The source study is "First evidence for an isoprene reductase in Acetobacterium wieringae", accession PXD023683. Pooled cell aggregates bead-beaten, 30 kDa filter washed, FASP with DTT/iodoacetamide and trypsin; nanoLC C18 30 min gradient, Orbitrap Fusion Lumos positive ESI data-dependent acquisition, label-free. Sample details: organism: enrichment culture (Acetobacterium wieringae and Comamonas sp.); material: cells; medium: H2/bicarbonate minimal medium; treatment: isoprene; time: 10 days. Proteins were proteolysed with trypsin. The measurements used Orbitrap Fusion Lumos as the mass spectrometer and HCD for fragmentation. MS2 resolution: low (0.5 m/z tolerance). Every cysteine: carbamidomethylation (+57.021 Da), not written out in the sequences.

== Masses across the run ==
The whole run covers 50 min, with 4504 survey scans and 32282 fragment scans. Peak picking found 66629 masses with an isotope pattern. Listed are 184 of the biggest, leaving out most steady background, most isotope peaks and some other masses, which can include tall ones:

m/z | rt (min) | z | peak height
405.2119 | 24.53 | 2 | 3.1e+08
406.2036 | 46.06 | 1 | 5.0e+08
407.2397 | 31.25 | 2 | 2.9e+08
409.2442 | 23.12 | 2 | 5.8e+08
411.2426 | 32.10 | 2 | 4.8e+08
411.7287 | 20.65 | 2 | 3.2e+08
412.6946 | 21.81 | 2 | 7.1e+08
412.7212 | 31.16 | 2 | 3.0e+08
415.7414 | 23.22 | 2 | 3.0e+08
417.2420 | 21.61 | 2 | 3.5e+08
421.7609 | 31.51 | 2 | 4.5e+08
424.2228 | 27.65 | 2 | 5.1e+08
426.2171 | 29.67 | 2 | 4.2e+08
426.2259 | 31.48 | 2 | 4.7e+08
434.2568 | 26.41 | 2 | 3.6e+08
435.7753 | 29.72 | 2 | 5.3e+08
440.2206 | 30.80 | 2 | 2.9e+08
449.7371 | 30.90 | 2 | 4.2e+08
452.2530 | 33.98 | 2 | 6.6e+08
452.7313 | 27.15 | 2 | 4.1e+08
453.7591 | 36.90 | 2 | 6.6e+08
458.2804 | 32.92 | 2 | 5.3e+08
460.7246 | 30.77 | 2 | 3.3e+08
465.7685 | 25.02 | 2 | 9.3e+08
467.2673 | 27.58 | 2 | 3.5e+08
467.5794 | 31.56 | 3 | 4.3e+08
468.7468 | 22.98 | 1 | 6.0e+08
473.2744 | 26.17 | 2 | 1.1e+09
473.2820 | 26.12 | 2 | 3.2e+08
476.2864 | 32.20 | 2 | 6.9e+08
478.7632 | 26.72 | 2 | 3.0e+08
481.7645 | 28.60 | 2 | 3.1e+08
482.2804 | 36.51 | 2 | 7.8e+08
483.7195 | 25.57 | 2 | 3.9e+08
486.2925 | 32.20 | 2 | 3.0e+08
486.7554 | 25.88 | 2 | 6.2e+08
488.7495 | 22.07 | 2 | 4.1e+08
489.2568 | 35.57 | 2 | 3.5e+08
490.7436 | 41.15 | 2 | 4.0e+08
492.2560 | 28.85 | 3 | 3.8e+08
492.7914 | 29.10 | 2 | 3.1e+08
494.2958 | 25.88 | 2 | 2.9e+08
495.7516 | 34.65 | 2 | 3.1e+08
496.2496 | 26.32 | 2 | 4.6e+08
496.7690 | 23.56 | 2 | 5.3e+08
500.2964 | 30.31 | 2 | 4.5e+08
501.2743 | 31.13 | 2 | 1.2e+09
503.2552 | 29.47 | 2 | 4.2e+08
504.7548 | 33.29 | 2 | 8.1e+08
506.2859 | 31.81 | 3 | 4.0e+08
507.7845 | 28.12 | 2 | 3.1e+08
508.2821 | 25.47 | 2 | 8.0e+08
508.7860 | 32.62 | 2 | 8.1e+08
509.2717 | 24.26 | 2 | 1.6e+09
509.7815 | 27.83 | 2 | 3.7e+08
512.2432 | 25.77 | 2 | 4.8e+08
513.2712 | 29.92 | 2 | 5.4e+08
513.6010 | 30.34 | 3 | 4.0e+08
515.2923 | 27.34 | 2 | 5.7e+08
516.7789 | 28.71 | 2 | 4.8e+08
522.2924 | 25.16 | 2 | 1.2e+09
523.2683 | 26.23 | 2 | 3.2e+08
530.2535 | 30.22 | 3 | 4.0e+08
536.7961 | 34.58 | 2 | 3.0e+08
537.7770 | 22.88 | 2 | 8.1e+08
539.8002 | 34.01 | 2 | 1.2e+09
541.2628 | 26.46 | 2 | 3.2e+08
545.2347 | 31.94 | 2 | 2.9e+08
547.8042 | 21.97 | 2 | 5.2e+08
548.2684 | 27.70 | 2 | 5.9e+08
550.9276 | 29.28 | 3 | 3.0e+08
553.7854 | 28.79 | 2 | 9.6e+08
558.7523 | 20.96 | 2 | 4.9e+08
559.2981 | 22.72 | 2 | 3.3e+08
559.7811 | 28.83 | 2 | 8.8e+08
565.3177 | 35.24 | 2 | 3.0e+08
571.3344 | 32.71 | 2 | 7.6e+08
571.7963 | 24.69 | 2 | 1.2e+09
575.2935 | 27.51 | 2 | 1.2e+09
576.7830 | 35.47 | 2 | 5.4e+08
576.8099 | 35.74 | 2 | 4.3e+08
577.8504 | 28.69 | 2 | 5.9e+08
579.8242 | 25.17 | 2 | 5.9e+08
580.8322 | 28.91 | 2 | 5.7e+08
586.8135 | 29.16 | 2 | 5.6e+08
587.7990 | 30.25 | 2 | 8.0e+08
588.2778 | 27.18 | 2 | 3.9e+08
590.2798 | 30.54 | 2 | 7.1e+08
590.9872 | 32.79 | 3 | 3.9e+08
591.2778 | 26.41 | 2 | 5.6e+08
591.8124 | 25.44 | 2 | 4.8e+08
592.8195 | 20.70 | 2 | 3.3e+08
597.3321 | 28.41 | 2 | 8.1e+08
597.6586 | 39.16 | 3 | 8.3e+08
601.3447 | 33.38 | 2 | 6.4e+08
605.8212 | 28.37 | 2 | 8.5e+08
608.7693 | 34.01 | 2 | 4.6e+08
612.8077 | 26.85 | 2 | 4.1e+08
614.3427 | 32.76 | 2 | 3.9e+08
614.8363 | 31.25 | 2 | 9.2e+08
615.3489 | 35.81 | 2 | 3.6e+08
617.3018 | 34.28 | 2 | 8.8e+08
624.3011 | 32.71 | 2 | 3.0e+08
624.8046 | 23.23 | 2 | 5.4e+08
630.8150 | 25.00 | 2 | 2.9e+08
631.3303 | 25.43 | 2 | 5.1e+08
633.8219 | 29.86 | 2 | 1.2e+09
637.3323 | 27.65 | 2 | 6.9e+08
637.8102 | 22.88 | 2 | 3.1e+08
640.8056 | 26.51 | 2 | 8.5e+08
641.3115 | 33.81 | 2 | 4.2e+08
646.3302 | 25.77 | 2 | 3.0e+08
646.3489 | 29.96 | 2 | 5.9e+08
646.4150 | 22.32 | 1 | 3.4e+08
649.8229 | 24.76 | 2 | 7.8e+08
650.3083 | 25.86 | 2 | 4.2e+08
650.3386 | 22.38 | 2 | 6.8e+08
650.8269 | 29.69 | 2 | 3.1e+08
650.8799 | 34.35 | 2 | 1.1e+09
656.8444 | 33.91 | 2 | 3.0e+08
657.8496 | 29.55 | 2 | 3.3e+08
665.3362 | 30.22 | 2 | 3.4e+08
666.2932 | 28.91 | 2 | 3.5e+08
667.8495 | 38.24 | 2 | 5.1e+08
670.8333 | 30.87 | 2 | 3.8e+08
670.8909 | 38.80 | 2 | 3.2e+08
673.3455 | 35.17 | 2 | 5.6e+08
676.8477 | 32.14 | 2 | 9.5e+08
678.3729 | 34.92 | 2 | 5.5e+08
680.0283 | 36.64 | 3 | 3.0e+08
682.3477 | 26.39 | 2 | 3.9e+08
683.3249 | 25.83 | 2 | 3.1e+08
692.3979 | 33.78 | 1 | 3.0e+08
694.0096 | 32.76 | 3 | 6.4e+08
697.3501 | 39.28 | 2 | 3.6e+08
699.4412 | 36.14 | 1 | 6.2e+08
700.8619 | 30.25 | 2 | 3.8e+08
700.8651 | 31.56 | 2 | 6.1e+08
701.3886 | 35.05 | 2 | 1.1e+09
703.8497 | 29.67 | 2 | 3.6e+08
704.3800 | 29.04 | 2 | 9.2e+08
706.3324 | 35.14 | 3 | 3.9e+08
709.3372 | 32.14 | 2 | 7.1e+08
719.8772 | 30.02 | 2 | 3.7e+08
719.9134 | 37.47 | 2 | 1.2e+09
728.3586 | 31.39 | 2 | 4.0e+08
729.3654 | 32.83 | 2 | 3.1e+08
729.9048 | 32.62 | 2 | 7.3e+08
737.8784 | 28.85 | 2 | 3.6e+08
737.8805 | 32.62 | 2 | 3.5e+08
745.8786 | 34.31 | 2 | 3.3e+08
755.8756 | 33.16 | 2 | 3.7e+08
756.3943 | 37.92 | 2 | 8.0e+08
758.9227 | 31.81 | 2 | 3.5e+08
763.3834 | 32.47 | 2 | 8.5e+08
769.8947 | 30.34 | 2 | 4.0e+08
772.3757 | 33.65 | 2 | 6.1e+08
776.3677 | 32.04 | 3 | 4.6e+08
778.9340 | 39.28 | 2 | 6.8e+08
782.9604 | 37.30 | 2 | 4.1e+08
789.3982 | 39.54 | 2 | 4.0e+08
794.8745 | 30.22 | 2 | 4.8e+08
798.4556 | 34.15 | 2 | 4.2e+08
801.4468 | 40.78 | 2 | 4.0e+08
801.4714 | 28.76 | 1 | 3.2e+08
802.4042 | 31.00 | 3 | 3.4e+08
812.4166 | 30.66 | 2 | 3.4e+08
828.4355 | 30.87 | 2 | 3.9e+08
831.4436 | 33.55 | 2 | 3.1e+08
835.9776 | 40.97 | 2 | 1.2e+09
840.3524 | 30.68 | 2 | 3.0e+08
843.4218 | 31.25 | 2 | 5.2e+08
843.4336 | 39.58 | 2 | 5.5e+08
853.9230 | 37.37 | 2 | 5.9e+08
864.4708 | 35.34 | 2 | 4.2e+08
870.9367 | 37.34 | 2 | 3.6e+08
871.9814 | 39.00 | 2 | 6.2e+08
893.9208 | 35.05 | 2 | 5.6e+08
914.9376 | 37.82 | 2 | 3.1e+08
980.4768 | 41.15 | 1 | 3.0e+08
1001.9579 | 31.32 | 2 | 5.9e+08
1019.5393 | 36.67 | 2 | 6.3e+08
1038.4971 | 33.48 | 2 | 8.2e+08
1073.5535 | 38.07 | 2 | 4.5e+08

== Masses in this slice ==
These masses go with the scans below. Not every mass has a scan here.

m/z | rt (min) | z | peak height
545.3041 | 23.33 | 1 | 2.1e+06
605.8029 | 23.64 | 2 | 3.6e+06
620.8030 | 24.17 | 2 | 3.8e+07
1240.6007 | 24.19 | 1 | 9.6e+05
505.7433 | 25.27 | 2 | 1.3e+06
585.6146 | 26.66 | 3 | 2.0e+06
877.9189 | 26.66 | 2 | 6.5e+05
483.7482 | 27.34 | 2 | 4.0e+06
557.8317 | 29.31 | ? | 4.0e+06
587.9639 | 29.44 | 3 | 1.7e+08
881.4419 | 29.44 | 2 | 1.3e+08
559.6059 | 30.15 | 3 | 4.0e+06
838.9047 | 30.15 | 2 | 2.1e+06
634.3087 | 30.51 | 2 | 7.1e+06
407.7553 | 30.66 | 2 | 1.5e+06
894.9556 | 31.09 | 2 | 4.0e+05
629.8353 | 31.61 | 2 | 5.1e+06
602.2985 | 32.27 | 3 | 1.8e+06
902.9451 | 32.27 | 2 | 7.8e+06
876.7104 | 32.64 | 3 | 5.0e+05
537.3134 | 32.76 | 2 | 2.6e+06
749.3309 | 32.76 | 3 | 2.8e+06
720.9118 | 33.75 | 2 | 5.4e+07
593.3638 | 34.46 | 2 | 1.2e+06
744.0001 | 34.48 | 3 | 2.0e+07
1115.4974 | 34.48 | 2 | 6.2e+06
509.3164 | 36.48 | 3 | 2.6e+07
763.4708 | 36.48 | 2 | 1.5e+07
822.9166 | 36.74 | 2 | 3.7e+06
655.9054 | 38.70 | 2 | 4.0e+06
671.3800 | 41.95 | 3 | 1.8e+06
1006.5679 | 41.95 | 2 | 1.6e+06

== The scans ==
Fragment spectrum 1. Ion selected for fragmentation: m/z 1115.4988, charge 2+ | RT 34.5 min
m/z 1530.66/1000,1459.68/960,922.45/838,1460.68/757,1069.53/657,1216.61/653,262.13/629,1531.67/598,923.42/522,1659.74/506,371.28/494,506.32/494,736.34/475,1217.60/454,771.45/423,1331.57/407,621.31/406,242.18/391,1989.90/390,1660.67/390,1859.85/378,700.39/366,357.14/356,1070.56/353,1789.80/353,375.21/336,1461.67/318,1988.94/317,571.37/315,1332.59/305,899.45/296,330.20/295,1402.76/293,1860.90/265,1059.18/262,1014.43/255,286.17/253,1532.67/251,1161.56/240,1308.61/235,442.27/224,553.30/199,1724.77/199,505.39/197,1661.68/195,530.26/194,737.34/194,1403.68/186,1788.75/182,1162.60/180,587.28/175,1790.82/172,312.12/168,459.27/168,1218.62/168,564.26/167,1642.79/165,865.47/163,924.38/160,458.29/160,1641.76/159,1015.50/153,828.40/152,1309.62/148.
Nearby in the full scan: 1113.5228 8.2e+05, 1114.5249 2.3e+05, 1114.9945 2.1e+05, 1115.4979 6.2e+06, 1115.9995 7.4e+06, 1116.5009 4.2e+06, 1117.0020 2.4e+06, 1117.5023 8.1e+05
Fragment matches: b2 (242.18); y2 (262.13); b3 (371.28); y3 (375.21); b4 (442.27); y4 (506.32); b5-H2O (553.30); b5 (571.37); y5 (621.31); b6 (700.39); y6 (736.34); y6 isotope (737.34); b7 (771.45); b8 (828.40); y7 (865.47); b9 (899.45); y8 (922.45); y8 isotope (923.42); b10 (1014.43); b10 isotope (1015.50); y19 2+ (1059.18); y9 (1069.53); y9 isotope (1070.56); b11 (1161.56); b11 isotope (1162.60); y10 (1216.61); y10 isotope (1217.60); b12 (1308.61); b12 isotope (1309.62); y11 (1331.57); y11 isotope (1332.59); y12 (1402.76); y12 isotope (1403.68); y13 (1459.68); y13 isotope (1460.68); y14 (1530.66); y14 isotope (1531.67); y15-H2O (1641.76); y15-H2O isotope (1642.79); y15 (1659.74); y15 isotope (1660.67); b16 (1724.77); y16 (1788.75); y17 (1859.85); y17 isotope (1860.90); y18 (1988.94); y18 isotope (1989.90)
Matches:
- LKEAEEAGADFFGEDDMIDK [very strong]

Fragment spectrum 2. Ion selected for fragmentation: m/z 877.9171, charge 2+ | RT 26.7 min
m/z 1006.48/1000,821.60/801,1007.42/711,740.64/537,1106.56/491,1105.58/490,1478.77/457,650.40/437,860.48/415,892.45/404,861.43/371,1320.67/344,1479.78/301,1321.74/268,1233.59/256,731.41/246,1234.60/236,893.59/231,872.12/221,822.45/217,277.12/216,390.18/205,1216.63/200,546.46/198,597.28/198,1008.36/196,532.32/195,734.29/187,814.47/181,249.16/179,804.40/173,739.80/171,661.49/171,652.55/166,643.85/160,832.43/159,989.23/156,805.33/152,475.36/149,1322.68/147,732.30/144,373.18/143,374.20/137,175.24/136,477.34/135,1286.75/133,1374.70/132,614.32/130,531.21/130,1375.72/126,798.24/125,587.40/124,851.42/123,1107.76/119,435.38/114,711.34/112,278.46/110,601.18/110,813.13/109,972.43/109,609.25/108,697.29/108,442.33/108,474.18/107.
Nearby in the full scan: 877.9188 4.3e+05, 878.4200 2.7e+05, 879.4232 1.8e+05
Fragment matches: y1 (175.24); a2 (249.16); b2 (277.12); b4 (435.38); y4 (597.28); b12 2+ (643.85); b6 (650.40); y12 2+ (711.34); b7-H2O (731.41); b7-H2O isotope (732.30); y5 (734.29); y13 2+ (739.80); y6-NH3 (804.40); y14 2+ or y6 (821.60); y7 (892.45); y7 isotope (893.59); y8 (1006.48); y8 isotope (1007.42); y9 (1105.58); y10-NH3 (1216.63); y10 (1233.59); y10 isotope (1234.60); b12 (1286.75); y11 (1320.67); y11 isotope (1321.74); y13 (1478.77); y13 isotope (1479.78)
Matches:
- LYGTSQVNASHQMYR [very strong]

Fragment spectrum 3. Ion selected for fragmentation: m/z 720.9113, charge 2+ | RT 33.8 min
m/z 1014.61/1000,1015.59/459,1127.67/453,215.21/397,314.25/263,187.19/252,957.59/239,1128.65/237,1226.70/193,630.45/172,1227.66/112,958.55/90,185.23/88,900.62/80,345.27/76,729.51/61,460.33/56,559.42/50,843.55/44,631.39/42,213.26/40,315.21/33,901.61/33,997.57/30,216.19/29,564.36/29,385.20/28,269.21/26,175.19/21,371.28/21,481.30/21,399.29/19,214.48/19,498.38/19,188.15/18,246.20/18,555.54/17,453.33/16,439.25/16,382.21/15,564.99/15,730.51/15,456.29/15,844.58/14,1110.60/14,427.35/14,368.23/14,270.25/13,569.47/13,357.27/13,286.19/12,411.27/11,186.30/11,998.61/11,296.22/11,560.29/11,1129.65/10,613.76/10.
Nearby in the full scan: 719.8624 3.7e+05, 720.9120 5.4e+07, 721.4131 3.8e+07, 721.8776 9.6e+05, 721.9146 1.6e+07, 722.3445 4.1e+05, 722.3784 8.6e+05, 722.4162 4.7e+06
Fragment matches: y1 (175.19); a2 (187.19); b2 (215.21); y2 (246.20); b3 (314.25); y3 (345.27); y4 (460.33); y5 (559.42); y5 isotope (560.29); y12 2+ (564.36); y6 (630.45); y6 isotope (631.39); y7 (729.51); y7 isotope (730.51); y8 (843.55); y8 isotope (844.58); y9 (900.62); y9 isotope (901.61); y10 (957.59); y10 isotope (958.55); y11-NH3 (997.57); y11-NH3 isotope (998.61); y11 (1014.61); y11 isotope (1015.59); y12 (1127.67); y12 isotope (1128.65); y13 (1226.70); y13 isotope (1227.66)
Matches:
- TIVIGGGNVAVDVAR [very strong]

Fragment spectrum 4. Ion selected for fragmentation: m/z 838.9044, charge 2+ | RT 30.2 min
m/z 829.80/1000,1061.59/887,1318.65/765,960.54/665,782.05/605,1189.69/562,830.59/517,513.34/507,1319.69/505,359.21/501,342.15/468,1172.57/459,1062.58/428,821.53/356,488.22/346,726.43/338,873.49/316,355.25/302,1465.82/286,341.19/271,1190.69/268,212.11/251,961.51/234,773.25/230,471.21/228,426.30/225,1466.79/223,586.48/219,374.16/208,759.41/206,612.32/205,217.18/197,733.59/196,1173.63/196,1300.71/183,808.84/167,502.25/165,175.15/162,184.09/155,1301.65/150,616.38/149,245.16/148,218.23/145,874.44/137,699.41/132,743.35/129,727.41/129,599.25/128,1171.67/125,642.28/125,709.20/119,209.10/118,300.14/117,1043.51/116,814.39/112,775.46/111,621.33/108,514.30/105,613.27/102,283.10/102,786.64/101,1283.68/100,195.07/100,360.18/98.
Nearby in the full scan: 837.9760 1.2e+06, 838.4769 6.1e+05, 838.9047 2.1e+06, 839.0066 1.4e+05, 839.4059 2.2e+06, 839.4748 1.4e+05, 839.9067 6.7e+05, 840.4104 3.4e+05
Fragment matches: a2 (184.09); b2-NH3 (195.07); b2 (212.11); y2 (218.23); b3-H2O (341.19); b3-NH3 (342.15); y3 (355.25); b3 (359.21); b3 isotope (360.18); y4 (426.30); b4-NH3 (471.21); b4 (488.22); y5 (513.34); y5 isotope (514.30); y11-H2O 2+ (586.48); b5-NH3 (599.25); y6 (612.32); y6 isotope (613.27); b5 (616.38); b6-H2O (699.41); y7 (726.43); y7 isotope (727.41); y13 2+ (733.59); y14 2+ (782.05); prec-H2O 2+ (829.80); y8 (873.49); y8 isotope (874.44); y9 (960.54); y9 isotope (961.51); y10 (1061.59); y10 isotope (1062.58); y11-H2O (1171.67); y11-NH3 (1172.57); y11-NH3 isotope (1173.63); y11 (1189.69); y11 isotope (1190.69); y12-H2O (1300.71); y12 (1318.65); y12 isotope (1319.69); y13 (1465.82); y13 isotope (1466.79)
Matches:
- NPFEQTSFNVSAHAK [very strong]

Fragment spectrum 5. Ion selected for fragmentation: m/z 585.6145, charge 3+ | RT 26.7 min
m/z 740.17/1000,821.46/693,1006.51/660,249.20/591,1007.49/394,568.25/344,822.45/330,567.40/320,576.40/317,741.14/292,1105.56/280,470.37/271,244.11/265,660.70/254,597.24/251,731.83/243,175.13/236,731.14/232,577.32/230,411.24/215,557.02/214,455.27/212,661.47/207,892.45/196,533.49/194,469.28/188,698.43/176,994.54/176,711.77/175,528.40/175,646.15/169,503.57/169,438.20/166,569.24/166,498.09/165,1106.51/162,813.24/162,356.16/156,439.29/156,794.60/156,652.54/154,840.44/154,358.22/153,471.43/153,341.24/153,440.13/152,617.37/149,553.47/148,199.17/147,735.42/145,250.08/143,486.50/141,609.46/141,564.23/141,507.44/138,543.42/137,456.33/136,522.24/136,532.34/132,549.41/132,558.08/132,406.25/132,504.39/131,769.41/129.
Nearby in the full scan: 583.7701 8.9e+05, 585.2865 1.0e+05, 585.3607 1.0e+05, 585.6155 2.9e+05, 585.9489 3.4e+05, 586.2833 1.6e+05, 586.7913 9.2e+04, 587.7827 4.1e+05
The same neutral mass as scan 2, in a different charge state and at about the same time. The peaks in common include that scan's y1, y4, y7, y8, y9 and y13 2+.
Fragment matches: y1 (175.13); a2 (249.20); y3 (469.28); b5 (522.24); y9 2+ (553.47); y4 (597.24); y10 2+ (617.37); y13 2+ (740.17); y6 or y14 2+ (821.46); y7 (892.45); y8 (1006.51); y8 isotope (1007.49); y9 (1105.56); y9 isotope (1106.51)
Matches:
- LYGTSQVNASHQMYR [very strong]

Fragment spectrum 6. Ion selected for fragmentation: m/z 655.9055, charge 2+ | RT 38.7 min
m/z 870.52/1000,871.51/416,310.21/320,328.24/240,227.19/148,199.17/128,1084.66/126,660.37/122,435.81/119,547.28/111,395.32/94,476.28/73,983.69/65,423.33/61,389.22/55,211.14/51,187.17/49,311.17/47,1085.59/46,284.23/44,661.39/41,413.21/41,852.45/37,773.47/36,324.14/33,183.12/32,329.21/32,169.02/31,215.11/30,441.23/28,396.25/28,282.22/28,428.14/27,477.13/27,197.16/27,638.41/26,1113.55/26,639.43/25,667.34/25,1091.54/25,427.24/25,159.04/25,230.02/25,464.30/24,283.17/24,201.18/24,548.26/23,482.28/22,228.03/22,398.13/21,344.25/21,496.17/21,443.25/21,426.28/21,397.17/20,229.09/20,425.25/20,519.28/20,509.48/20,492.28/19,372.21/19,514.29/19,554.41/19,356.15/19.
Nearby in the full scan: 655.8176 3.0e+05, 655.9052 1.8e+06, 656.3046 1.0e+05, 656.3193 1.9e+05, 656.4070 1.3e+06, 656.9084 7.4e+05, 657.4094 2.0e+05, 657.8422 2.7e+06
Fragment matches: y2-NH3 (187.17); a2 (199.17); b2 (227.19); b3-H2O (310.21); b3 (328.24); y5-NH3 (372.21); y5 (389.22); b4-H2O (423.33); y10 2+ (435.81); b4 (441.23); y6 (476.28); y6 isotope (477.13); y7 (547.28); y7 isotope (548.26); y8 (660.37); y8 isotope (661.39); y9 (773.47); y10-H2O (852.45); y10 (870.52); y10 isotope (871.51); y11 (983.69); y12 (1084.66); y12 isotope (1085.59)
Matches:
- LLTIPIIASGGAGK [very strong]

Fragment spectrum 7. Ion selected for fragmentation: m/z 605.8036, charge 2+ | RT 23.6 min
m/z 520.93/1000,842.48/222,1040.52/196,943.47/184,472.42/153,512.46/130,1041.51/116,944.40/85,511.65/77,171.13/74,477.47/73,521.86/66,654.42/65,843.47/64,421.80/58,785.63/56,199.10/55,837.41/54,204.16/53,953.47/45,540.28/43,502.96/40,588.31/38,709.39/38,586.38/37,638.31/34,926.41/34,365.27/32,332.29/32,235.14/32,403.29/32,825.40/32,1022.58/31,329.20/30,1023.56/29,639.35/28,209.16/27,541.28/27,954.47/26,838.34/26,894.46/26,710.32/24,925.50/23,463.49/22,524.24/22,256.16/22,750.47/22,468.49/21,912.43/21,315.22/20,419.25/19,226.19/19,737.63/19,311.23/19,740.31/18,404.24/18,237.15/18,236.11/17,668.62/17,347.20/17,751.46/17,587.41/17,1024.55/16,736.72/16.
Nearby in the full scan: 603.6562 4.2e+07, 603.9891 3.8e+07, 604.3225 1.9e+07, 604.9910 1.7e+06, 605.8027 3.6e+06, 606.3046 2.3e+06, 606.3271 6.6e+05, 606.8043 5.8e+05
Fragment matches: b2 (171.13); y2 (204.16); y3-NH3 (315.22); y3 (332.29); y4 (403.29); y8 2+ (421.80); y9 2+ (472.42); y10 2+ (520.93); y5 (540.28); y8-NH3 (825.40); y8 (842.48); y8 isotope (843.47); y9-H2O (925.50); y9-NH3 (926.41); y9 (943.47); y9 isotope (944.40); y10-H2O (1022.58); y10 (1040.52); y10 isotope (1041.51)
Matches:
- GIPTGMNHAQGK [very strong]

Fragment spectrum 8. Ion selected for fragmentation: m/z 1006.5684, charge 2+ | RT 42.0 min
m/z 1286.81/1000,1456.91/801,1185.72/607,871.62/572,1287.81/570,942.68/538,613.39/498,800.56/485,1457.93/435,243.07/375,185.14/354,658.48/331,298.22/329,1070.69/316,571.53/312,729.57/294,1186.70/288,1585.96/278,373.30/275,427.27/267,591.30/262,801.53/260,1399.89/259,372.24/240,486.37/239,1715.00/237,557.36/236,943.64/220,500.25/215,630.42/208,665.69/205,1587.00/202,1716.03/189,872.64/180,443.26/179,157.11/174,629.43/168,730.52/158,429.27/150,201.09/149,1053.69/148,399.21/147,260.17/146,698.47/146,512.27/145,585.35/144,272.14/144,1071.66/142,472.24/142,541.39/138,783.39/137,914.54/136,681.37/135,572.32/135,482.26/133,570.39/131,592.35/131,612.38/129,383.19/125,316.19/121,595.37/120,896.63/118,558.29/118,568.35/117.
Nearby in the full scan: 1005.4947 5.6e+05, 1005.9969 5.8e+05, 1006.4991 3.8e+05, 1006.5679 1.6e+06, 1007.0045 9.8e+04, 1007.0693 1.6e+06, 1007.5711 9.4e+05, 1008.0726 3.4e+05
Fragment matches: a2 (157.11); b2 (185.14); y2 (260.17); b3 (298.22); y3 (373.30); b4 (427.27); y4 (486.37); y5 (557.36); y5 isotope (558.29); a6 (585.35); b6-H2O (595.37); b6 (613.39); y6 (658.48); a7 (698.47); y7 (729.57); y7 isotope (730.52); y8 (800.56); y8 isotope (801.53); y9 (871.62); y9 isotope (872.64); a9 or y18 2+ (914.54); y10 (942.68); y10 isotope (943.64); y11-NH3 (1053.69); y11 (1070.69); y11 isotope (1071.66); y12 (1185.72); y12 isotope (1186.70); y13 (1286.81); y13 isotope (1287.81); y14 (1399.89); y15 (1456.91); y15 isotope (1457.93); y16 (1585.96); y16 isotope (1587.00); y17 (1715.00); y17 isotope (1716.03)
Matches:
- AIIEEGLTDQAAAATAILLK [very strong]

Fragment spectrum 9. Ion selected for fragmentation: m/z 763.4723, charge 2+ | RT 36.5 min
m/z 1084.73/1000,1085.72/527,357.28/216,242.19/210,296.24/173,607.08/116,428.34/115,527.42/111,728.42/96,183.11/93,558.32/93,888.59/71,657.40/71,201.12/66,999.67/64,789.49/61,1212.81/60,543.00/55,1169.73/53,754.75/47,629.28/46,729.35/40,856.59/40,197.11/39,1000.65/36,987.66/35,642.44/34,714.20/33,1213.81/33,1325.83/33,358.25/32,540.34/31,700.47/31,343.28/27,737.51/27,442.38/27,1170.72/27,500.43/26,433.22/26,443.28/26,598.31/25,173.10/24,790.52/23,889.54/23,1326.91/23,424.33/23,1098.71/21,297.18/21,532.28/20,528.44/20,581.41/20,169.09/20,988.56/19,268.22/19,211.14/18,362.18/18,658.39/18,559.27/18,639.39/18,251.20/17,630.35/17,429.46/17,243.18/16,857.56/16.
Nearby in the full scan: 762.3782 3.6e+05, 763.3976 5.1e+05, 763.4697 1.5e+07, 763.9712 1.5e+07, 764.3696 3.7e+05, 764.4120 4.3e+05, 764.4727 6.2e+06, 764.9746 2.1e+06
Fragment matches: a2 (173.10); b2-H2O (183.11); b2 (201.12); y2-H2O (242.19); b3-H2O (296.24); y3 (357.28); y3 isotope (358.25); b4-H2O (424.33); y4 (428.34); y4 isotope (429.46); b4 (442.38); y5 (527.42); y5 isotope (528.44); y10 2+ (543.00); y11 2+ (607.08); y6 (642.44); y13 2+ (714.20); b7 (737.51); y7 (789.49); y7 isotope (790.52); a8 (856.59); y8 (888.59); y8 isotope (889.54); y9 (987.66); y9 isotope (988.56); b9 (999.67); b9 isotope (1000.65); y10 (1084.73); y10 isotope (1085.72); b10 (1098.71); b11 (1169.73); b11 isotope (1170.72); y11 (1212.81); y11 isotope (1213.81); y12 (1325.83); y12 isotope (1326.91)
Matches:
- VTLKPVVFDVAPIK [very strong]

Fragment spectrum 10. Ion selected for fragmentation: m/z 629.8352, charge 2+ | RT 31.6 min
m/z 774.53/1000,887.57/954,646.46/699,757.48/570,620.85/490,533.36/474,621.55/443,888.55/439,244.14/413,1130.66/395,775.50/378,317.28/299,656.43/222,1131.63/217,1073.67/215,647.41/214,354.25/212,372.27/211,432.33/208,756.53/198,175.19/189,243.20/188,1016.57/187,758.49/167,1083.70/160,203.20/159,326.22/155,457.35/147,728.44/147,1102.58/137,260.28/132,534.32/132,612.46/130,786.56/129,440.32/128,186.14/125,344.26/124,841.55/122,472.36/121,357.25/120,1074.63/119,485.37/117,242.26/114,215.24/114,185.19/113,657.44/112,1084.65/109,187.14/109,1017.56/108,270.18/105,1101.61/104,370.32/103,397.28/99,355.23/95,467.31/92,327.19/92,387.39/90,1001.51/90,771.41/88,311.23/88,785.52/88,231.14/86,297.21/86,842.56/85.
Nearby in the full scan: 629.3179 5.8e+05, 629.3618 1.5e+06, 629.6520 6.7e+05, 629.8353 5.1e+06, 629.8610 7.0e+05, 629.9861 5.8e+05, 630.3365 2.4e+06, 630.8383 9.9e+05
Fragment matches: b3 (186.14); a4 (215.24); y2-H2O (242.26); b4 (243.20); y2 (260.28); y3 (317.28); a5 (344.26); b5-H2O (354.25); b5 (372.27); y4 (432.33); a6 (457.35); b6-H2O (467.31); b6 (485.37); y5 (533.36); y5 isotope (534.32); prec-H2O 2+ (620.85); y6 (646.46); y6 isotope (647.41); y7-H2O (756.53); y7-NH3 (757.48); y7-NH3 isotope (758.49); y7 (774.53); y7 isotope (775.50); y8 (887.57); y8 isotope (888.55); y9 (1016.57); y9 isotope (1017.56); y10 (1073.67); y10 isotope (1074.63); y11 (1130.66); y11 isotope (1131.63)
Matches:
- GAGGEIQLTDGLK [very strong]

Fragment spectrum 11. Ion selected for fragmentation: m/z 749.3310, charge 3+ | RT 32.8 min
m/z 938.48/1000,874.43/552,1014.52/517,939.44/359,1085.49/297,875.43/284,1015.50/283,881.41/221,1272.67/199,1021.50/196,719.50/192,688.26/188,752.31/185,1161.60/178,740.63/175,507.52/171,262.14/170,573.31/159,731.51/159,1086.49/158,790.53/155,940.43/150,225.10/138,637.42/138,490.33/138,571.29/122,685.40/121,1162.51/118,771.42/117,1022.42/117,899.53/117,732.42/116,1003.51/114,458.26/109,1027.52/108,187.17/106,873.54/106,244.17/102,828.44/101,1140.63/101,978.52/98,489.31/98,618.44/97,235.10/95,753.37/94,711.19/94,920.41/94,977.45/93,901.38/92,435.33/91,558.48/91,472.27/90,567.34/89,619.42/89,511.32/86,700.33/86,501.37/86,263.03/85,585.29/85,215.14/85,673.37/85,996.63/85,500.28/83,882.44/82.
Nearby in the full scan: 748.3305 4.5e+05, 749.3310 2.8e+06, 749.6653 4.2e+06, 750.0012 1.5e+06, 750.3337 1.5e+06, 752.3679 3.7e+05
Relative to scan 1, the neutral mass is about 15.99 Da heavier. Shared peaks include that scan's b5, b6, b7, b8, b9, b10, b11 and y2. Shifted by that mass: that scan's y5 to 637.42, y6 to 752.31, y7 to 881.41, y9 to 1085.49.
Fragment matches: y2-H2O (244.17); y2 (262.14); b5 (571.29); y5 (637.42); b6 (700.33); y6 (752.31); b7 (771.42); b8 (828.44); y7 (881.41); b9 (899.53); y8-H2O (920.41); y8 or y17 2+ (938.48); b10 (1014.52); b10 isotope (1015.50); y9 (1085.49); y9 isotope (1086.49); b11 (1161.60); b11 isotope (1162.51)
Matches:
- LKEAEEAGADFFGEDDM(+15.99)IDK [very strong]

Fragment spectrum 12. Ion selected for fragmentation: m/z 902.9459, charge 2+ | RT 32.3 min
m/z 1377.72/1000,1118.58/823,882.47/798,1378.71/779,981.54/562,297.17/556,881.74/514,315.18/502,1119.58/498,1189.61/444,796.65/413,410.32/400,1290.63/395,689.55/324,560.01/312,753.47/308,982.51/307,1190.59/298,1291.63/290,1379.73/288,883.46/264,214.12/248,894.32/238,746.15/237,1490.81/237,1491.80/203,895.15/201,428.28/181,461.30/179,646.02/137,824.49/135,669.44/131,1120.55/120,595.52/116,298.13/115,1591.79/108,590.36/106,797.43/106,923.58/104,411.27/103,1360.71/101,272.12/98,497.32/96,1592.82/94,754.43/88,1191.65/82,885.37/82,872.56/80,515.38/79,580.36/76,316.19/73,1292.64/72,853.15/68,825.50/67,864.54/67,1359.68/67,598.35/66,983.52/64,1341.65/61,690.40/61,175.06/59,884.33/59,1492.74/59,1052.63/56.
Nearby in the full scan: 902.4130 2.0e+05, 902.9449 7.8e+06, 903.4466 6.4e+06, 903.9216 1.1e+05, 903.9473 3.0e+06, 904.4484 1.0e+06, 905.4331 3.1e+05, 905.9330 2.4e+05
Fragment matches: y1 (175.06); b2 (214.12); y2-NH3 (272.12); b3-H2O (297.17); b3 (315.18); b4-H2O (410.32); b4-H2O isotope (411.27); b4 (428.28); y4 (461.30); b5-H2O (497.32); b5 (515.38); y9 2+ (560.01); y5 (590.36); y10 2+ (595.52); b6-H2O (598.35); y11 2+ (646.02); b7-H2O (669.44); y12 2+ (689.55); y13 2+ (746.15); y6 (753.47); y6 isotope (754.43); y14 2+ (796.65); b8 (824.49); b8 isotope (825.50); y15 2+ (853.15); y7-H2O (864.54); y7 (882.47); y7 isotope (883.46); prec-H2O 2+ (894.32); b9 (923.58); y8 (981.54); y8 isotope (982.51); b10 (1052.63); y9 (1118.58); y9 isotope (1119.58); y10 (1189.61); y10 isotope (1190.59); y11 (1290.63); y11 isotope (1291.63); y12-H2O (1359.68); y12-NH3 (1360.71); y12 (1377.72); y12 isotope (1378.71); y13 (1490.81); y13 isotope (1491.80); y14 (1591.79); y14 isotope (1592.82)
Matches:
- (+43.01)-GITISTAHVEYETANR [strong]

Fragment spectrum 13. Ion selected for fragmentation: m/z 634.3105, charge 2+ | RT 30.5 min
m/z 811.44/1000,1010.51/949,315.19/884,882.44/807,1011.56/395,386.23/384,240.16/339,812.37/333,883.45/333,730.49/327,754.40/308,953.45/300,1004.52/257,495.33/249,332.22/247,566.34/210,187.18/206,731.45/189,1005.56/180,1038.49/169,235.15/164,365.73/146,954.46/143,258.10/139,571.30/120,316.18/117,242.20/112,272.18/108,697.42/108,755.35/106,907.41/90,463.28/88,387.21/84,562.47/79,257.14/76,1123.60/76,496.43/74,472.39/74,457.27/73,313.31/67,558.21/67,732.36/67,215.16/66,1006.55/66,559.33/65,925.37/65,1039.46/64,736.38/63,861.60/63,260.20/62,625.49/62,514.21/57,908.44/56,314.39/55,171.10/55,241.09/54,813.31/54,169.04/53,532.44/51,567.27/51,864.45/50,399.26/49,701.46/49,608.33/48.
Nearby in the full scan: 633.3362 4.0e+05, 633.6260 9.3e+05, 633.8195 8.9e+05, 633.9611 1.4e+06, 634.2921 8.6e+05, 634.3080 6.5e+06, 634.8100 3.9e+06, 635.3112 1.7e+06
Fragment matches: b2-H2O (240.16); y2-H2O (257.14); b2 (258.10); b3 (315.19); y3 (332.22); b4 (386.23); b4 isotope (387.21); b5 (457.27); y4 (495.33); b6 (514.21); y12 2+ (562.47); y5 (566.34); y5 isotope (567.27); b7 (571.30); prec-H2O 2+ (625.49); y6 (697.42); y7-H2O (736.38); y7 (754.40); y8 (811.44); y8 isotope (812.37); y9-H2O (864.45); y9 (882.44); y9 isotope (883.45); y10 (953.45); y10 isotope (954.46); y11 (1010.51); y11 isotope (1011.56); y12 (1123.60)
Matches:
- (+43.01)-TIGAAGGMAYGQK [strong]

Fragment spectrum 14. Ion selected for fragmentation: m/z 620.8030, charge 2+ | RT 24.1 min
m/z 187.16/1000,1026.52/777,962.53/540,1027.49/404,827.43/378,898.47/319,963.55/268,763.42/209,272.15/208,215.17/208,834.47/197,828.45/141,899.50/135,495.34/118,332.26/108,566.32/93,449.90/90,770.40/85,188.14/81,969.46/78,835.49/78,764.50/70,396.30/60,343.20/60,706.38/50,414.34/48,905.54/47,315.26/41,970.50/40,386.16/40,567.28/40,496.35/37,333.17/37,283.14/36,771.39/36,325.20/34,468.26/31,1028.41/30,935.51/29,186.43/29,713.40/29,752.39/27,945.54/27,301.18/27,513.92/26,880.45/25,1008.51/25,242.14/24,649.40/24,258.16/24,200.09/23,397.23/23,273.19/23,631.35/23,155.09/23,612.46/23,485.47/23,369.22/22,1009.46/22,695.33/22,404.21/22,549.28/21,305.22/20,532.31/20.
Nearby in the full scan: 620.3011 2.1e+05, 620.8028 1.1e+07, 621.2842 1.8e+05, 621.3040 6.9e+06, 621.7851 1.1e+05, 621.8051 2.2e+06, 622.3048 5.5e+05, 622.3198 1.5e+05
Compared with scan 13, this peptide measures about 27.02 Da lighter. Shared peaks include scan 13's y3, y4 and y5.
Fragment matches: a2 (187.16); b2 (215.17); y2-NH3 (258.16); b3 (272.15); b4-H2O (325.20); y3 (332.26); b4 (343.20); b5-H2O (396.30); y9 2+ (449.90); y4 (495.34); y4 isotope (496.35); y11 2+ (513.92); y5-NH3 (549.28); y5 (566.32); y5 isotope (567.28); y6-H2O (695.33); y6 (713.40); y7-H2O (752.39); y7 (770.40); y7 isotope (771.39); y8 (827.43); y8 isotope (828.45); y9-H2O (880.45); y9 (898.47); y9 isotope (899.50); y10 (969.46); y10 isotope (970.50); y11-H2O (1008.51); y11 (1026.52); y11 isotope (1027.49)
Matches:
- TIGAAGGM(+15.99)AYGQK [very strong]

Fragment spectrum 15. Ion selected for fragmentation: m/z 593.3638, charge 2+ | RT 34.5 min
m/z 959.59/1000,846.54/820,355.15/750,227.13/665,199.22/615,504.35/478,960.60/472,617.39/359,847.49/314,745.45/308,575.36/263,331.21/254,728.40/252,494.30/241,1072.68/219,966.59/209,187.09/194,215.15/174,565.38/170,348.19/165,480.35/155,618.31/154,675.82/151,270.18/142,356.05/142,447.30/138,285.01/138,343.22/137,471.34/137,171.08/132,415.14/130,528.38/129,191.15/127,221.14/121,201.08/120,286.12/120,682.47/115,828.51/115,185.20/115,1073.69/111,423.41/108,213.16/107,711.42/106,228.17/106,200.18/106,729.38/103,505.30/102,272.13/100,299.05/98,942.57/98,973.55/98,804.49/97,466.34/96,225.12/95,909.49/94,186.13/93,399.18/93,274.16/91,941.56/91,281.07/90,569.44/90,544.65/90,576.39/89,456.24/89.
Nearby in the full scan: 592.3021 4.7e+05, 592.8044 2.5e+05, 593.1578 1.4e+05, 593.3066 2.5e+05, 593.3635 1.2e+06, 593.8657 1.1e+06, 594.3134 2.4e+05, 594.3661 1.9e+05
Fragment matches: a2 (199.22); b2 (227.13); y3-NH3 (331.21); y3 (348.19); b4-H2O (423.41); y4 (447.30); y9 2+ (480.35); y5 (504.35); y5 isotope (505.30); b5 (569.44); y6 (617.39); y6 isotope (618.31); b6 (682.47); y7-NH3 (728.40); y7-NH3 isotope (729.38); y7 (745.45); y8-H2O (828.51); y8 (846.54); y8 isotope (847.49); y9-H2O (941.56); y9-NH3 (942.57); y9 (959.59); y9 isotope (960.60); y10 (1072.68); y10 isotope (1073.69)
Matches:
- ILLTQLGVNSK [very strong]

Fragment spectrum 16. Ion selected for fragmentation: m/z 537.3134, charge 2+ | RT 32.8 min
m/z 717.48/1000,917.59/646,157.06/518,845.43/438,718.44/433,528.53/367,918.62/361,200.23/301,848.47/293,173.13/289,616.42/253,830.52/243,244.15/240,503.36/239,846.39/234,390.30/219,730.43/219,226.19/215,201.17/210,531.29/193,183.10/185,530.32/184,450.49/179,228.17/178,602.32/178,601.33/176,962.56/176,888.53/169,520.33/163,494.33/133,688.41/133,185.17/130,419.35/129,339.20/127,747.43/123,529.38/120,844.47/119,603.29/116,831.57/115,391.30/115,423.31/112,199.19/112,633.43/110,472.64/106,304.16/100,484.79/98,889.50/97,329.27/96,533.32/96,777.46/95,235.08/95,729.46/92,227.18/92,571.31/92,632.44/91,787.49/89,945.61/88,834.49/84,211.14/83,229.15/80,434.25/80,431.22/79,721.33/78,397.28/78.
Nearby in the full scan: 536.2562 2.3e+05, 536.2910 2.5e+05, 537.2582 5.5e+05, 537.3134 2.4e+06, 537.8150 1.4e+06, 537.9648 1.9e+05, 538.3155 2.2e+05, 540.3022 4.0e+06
Fragment matches: b2 (157.06); b3-H2O (226.19); b3 (244.15); a4 (329.27); b4-H2O (339.20); y3 (390.30); y4 (503.36); prec-H2O 2+ (528.53); b6 (571.31); y5 (616.42); y6 (717.48); y6 isotope (718.44); y7 (830.52); y7 isotope (831.57); y8 (917.59); y8 isotope (918.62)
Matches:
- GVSITLINEK [strong]

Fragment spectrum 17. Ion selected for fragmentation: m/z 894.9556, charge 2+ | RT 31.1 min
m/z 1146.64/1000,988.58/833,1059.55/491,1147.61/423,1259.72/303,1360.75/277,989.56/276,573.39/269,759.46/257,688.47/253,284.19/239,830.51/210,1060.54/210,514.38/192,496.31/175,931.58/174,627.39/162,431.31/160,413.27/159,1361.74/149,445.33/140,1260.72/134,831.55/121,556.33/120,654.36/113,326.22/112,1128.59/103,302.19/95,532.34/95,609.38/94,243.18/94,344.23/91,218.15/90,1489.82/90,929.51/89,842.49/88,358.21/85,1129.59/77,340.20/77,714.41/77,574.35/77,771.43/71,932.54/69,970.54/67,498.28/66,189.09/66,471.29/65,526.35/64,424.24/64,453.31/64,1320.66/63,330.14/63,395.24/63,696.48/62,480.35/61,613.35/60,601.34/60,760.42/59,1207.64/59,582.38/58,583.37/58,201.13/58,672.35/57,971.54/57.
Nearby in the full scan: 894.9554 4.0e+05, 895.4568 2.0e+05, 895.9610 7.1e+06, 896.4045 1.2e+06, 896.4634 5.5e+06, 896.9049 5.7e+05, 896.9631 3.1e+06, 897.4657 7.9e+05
Fragment matches: none
Matches: no reliable match

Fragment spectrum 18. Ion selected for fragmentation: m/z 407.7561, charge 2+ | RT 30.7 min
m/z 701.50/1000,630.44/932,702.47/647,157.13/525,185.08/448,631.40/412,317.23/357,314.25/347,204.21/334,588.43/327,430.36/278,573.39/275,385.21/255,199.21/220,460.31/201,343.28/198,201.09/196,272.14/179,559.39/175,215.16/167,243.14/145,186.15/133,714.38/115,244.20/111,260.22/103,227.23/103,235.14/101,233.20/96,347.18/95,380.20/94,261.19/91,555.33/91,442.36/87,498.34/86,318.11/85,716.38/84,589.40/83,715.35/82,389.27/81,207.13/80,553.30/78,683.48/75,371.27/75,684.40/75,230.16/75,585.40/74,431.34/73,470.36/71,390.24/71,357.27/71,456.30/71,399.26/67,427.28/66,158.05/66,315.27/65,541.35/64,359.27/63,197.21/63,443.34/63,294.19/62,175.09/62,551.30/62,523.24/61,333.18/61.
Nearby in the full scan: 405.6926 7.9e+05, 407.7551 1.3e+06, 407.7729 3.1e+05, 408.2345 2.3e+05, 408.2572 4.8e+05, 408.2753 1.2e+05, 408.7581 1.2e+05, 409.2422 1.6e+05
Fragment matches: none
Matches: unknown

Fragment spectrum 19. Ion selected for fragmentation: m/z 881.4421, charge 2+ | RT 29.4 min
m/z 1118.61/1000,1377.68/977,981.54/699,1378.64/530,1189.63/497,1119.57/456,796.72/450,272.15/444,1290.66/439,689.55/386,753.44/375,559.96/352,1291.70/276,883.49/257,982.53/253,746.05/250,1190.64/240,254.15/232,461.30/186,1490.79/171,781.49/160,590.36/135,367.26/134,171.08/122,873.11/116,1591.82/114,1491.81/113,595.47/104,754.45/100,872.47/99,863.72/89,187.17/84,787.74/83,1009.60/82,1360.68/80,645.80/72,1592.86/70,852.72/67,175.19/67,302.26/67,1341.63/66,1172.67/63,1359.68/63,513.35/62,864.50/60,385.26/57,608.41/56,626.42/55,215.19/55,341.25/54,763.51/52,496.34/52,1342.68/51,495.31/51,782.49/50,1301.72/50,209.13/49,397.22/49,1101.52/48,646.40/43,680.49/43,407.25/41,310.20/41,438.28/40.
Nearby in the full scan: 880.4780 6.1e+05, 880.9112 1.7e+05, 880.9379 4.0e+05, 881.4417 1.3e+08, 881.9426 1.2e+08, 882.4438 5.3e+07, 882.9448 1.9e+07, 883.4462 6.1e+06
Against scan 12, this peptide measures about 43.01 Da lighter. Shared peaks include scan 12's y11, y11 2+, y12, y12 2+, y13, y13 2+, y14 and y14 2+. Shifted by that mass: scan 12's b2 to 171.08, b3 to 272.15, b4 to 385.26, b8 to 781.49, b10 to 1009.60.
Fragment matches: b2 (171.08); y1 (175.19); b3-H2O (254.15); b3 (272.15); b4-H2O (367.26); b4 (385.26); y4 (461.30); y9 2+ (559.96); y5 (590.36); y10 2+ (595.47); b7-H2O (626.42); y11 2+ (645.80); y12-H2O 2+ (680.49); y12 2+ (689.55); y13 2+ (746.05); y6 (753.44); y6 isotope (754.45); b8-H2O (763.51); b8 (781.49); b8 isotope (782.49); y14 2+ (796.72); prec-H2O 2+ (872.47); y8 (981.54); y8 isotope (982.53); b10 (1009.60); y9-NH3 (1101.52); y9 (1118.61); y9 isotope (1119.57); b11 (1172.67); y10 (1189.63); y10 isotope (1190.64); y11 (1290.66); y11 isotope (1291.70); b12 (1301.72); y12-H2O (1359.68); y12-NH3 (1360.68); y12 (1377.68); y12 isotope (1378.64); y13 (1490.79); y13 isotope (1491.81); y14 (1591.82); y14 isotope (1592.86)
Matches:
- GITISTAHVEYETANR [very strong]

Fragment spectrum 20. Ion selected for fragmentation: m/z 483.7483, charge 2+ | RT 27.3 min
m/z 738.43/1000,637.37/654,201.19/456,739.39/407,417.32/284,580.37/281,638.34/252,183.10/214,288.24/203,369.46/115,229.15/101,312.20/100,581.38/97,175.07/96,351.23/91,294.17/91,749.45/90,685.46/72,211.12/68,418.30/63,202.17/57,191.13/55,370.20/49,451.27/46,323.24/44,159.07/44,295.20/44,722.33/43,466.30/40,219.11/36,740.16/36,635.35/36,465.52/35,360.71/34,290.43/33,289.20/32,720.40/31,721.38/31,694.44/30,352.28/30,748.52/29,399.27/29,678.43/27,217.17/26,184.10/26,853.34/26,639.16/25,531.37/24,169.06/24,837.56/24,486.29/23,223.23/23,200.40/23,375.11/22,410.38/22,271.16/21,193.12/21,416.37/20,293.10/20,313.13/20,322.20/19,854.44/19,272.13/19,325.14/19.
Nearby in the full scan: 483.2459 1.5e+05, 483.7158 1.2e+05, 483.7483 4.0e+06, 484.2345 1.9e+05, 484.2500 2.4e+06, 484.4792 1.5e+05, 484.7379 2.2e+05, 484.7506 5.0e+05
Fragment matches: y1 (175.07); a2 (201.19); b2-H2O (211.12); b2 (229.15); y2-NH3 (271.16); y2 (288.24); b3-H2O (312.20); y3-H2O (399.27); y3 (417.32); y3 isotope (418.30); y4 (580.37); y4 isotope (581.38); y5 (637.37); y5 isotope (638.34); y6-H2O (720.40); y6 (738.43); y6 isotope (739.39); y7 (837.56)
Matches:
- EVTGYEIR [very strong]

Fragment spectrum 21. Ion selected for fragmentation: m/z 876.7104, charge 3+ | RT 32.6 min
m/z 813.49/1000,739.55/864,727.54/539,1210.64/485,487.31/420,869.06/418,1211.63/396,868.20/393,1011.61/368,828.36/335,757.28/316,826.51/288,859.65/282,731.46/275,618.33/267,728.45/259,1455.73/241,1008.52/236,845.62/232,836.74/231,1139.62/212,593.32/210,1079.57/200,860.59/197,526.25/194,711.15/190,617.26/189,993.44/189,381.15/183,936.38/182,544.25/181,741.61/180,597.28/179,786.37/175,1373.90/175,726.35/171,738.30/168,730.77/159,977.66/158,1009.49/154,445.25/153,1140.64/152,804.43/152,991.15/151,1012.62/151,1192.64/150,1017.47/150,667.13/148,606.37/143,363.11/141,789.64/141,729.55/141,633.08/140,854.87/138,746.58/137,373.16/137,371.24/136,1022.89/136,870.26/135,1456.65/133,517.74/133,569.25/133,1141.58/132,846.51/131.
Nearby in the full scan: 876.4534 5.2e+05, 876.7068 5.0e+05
Fragment matches: y6 (606.37); y12 2+ (617.26); b6 (726.35); b13 2+ (727.54); b15 2+ (826.51); y9 (977.66); b18 2+ (1011.61); b10 (1210.64); b10 isotope (1211.63)
Matches:
- EGNDFYHEMSDAGVVNQESLGDSK [strong]

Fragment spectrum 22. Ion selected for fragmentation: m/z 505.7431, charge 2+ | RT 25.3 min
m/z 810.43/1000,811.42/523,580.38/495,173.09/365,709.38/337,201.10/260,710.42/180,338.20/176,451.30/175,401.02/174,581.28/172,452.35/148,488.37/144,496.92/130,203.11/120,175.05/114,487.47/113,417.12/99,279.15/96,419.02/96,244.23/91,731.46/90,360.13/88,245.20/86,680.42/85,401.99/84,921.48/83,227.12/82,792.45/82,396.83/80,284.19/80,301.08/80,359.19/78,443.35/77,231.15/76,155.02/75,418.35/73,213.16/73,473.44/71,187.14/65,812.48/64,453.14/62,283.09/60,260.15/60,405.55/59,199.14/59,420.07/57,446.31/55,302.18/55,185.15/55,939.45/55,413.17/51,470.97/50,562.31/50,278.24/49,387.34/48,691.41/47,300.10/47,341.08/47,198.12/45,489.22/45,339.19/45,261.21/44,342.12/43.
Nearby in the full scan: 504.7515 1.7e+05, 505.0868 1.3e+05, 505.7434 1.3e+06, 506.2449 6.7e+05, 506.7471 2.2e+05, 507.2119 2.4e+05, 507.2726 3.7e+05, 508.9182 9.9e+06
Fragment matches: a2 (173.09); y1 (175.05); b2 (201.10); b3-H2O (284.19); b3 (302.18); y2 (338.20); y6-H2O 2+ (396.83); b4-H2O (413.17); y3 (451.30); prec-H2O 2+ (496.92); y4-H2O (562.31); y4 (580.38); y4 isotope (581.28); y5-H2O (691.41); y5 (709.38); y5 isotope (710.42); y6-H2O (792.45); y6 (810.43); y6 isotope (811.42); y7-H2O (921.48); y7 (939.45)
Matches:
- AETEEIYR [very strong]

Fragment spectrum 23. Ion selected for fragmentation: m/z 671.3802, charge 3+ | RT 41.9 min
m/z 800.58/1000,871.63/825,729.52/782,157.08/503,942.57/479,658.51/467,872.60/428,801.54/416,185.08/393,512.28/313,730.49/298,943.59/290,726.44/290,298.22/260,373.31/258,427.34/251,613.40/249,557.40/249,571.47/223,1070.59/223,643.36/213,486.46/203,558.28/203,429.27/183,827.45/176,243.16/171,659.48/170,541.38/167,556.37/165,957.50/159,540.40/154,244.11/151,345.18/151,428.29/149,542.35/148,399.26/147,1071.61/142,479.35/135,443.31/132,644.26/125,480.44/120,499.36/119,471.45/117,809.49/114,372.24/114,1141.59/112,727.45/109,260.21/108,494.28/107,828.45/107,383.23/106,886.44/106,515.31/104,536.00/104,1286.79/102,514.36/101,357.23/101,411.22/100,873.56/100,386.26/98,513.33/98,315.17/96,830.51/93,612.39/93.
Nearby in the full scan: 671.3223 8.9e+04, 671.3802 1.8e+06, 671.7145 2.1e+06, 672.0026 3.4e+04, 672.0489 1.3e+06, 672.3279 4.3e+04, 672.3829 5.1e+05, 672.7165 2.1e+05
The same neutral mass as scan 8, at another charge and at about the same time. The peaks in common include scan 8's y3, y4, y5, y6, y7, y8, y9 and y13.
Fragment matches: a2 (157.08); b2 (185.08); y2-NH3 (243.16); y2 (260.21); b3 (298.22); y3 (373.31); a4 (399.26); b4 (427.34); y4 (486.46); y11 2+ or b10 2+ (536.00); y5-NH3 (540.40); b5 (556.37); y5 (557.40); b11 2+ (571.47); b6 (613.40); y6 (658.51); y6 isotope (659.48); b7 (726.44); b7 isotope (727.45); y7 (729.52); y7 isotope (730.49); y8 (800.58); y8 isotope (801.54); b8-H2O (809.49); b8 (827.45); b8 isotope (828.45); y9 (871.63); y9 isotope (872.60); y10 or b9 (942.57); b10 (1070.59); b10 isotope (1071.61); b11 (1141.59); y13 (1286.79)
Matches:
- AIIEEGLTDQAAAATAILLK [very strong]

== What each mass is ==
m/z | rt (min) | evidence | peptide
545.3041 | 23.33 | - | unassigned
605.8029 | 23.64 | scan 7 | GIPTGMNHAQGK
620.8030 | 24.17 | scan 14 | TIGAAGGM(+15.99)AYGQK
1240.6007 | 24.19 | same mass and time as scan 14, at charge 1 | TIGAAGGM(+15.99)AYGQK
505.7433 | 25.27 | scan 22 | AETEEIYR
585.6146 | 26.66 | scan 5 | LYGTSQVNASHQMYR
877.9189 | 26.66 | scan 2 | LYGTSQVNASHQMYR
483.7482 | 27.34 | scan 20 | EVTGYEIR
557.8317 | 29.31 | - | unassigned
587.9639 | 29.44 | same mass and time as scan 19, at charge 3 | GITISTAHVEYETANR
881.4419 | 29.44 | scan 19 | GITISTAHVEYETANR
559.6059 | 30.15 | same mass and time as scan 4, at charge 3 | NPFEQTSFNVSAHAK
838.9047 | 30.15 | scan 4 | NPFEQTSFNVSAHAK
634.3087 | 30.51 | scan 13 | (+43.01)-TIGAAGGMAYGQK
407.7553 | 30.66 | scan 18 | unassigned
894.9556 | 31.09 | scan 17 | unassigned
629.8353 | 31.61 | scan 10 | GAGGEIQLTDGLK
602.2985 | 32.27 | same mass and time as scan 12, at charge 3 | (+43.01)-GITISTAHVEYETANR
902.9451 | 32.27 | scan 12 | (+43.01)-GITISTAHVEYETANR
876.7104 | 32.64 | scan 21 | EGNDFYHEMSDAGVVNQESLGDSK
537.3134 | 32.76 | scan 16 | GVSITLINEK
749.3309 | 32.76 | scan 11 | LKEAEEAGADFFGEDDM(+15.99)IDK
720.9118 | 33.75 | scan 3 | TIVIGGGNVAVDVAR
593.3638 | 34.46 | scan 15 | ILLTQLGVNSK
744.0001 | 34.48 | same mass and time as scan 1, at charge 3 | LKEAEEAGADFFGEDDMIDK
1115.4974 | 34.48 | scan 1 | LKEAEEAGADFFGEDDMIDK
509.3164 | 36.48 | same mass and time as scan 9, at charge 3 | VTLKPVVFDVAPIK
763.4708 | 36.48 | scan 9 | VTLKPVVFDVAPIK
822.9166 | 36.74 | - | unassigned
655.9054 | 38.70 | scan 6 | LLTIPIIASGGAGK
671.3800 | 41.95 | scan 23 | AIIEEGLTDQAAAATAILLK
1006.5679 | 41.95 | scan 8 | AIIEEGLTDQAAAATAILLK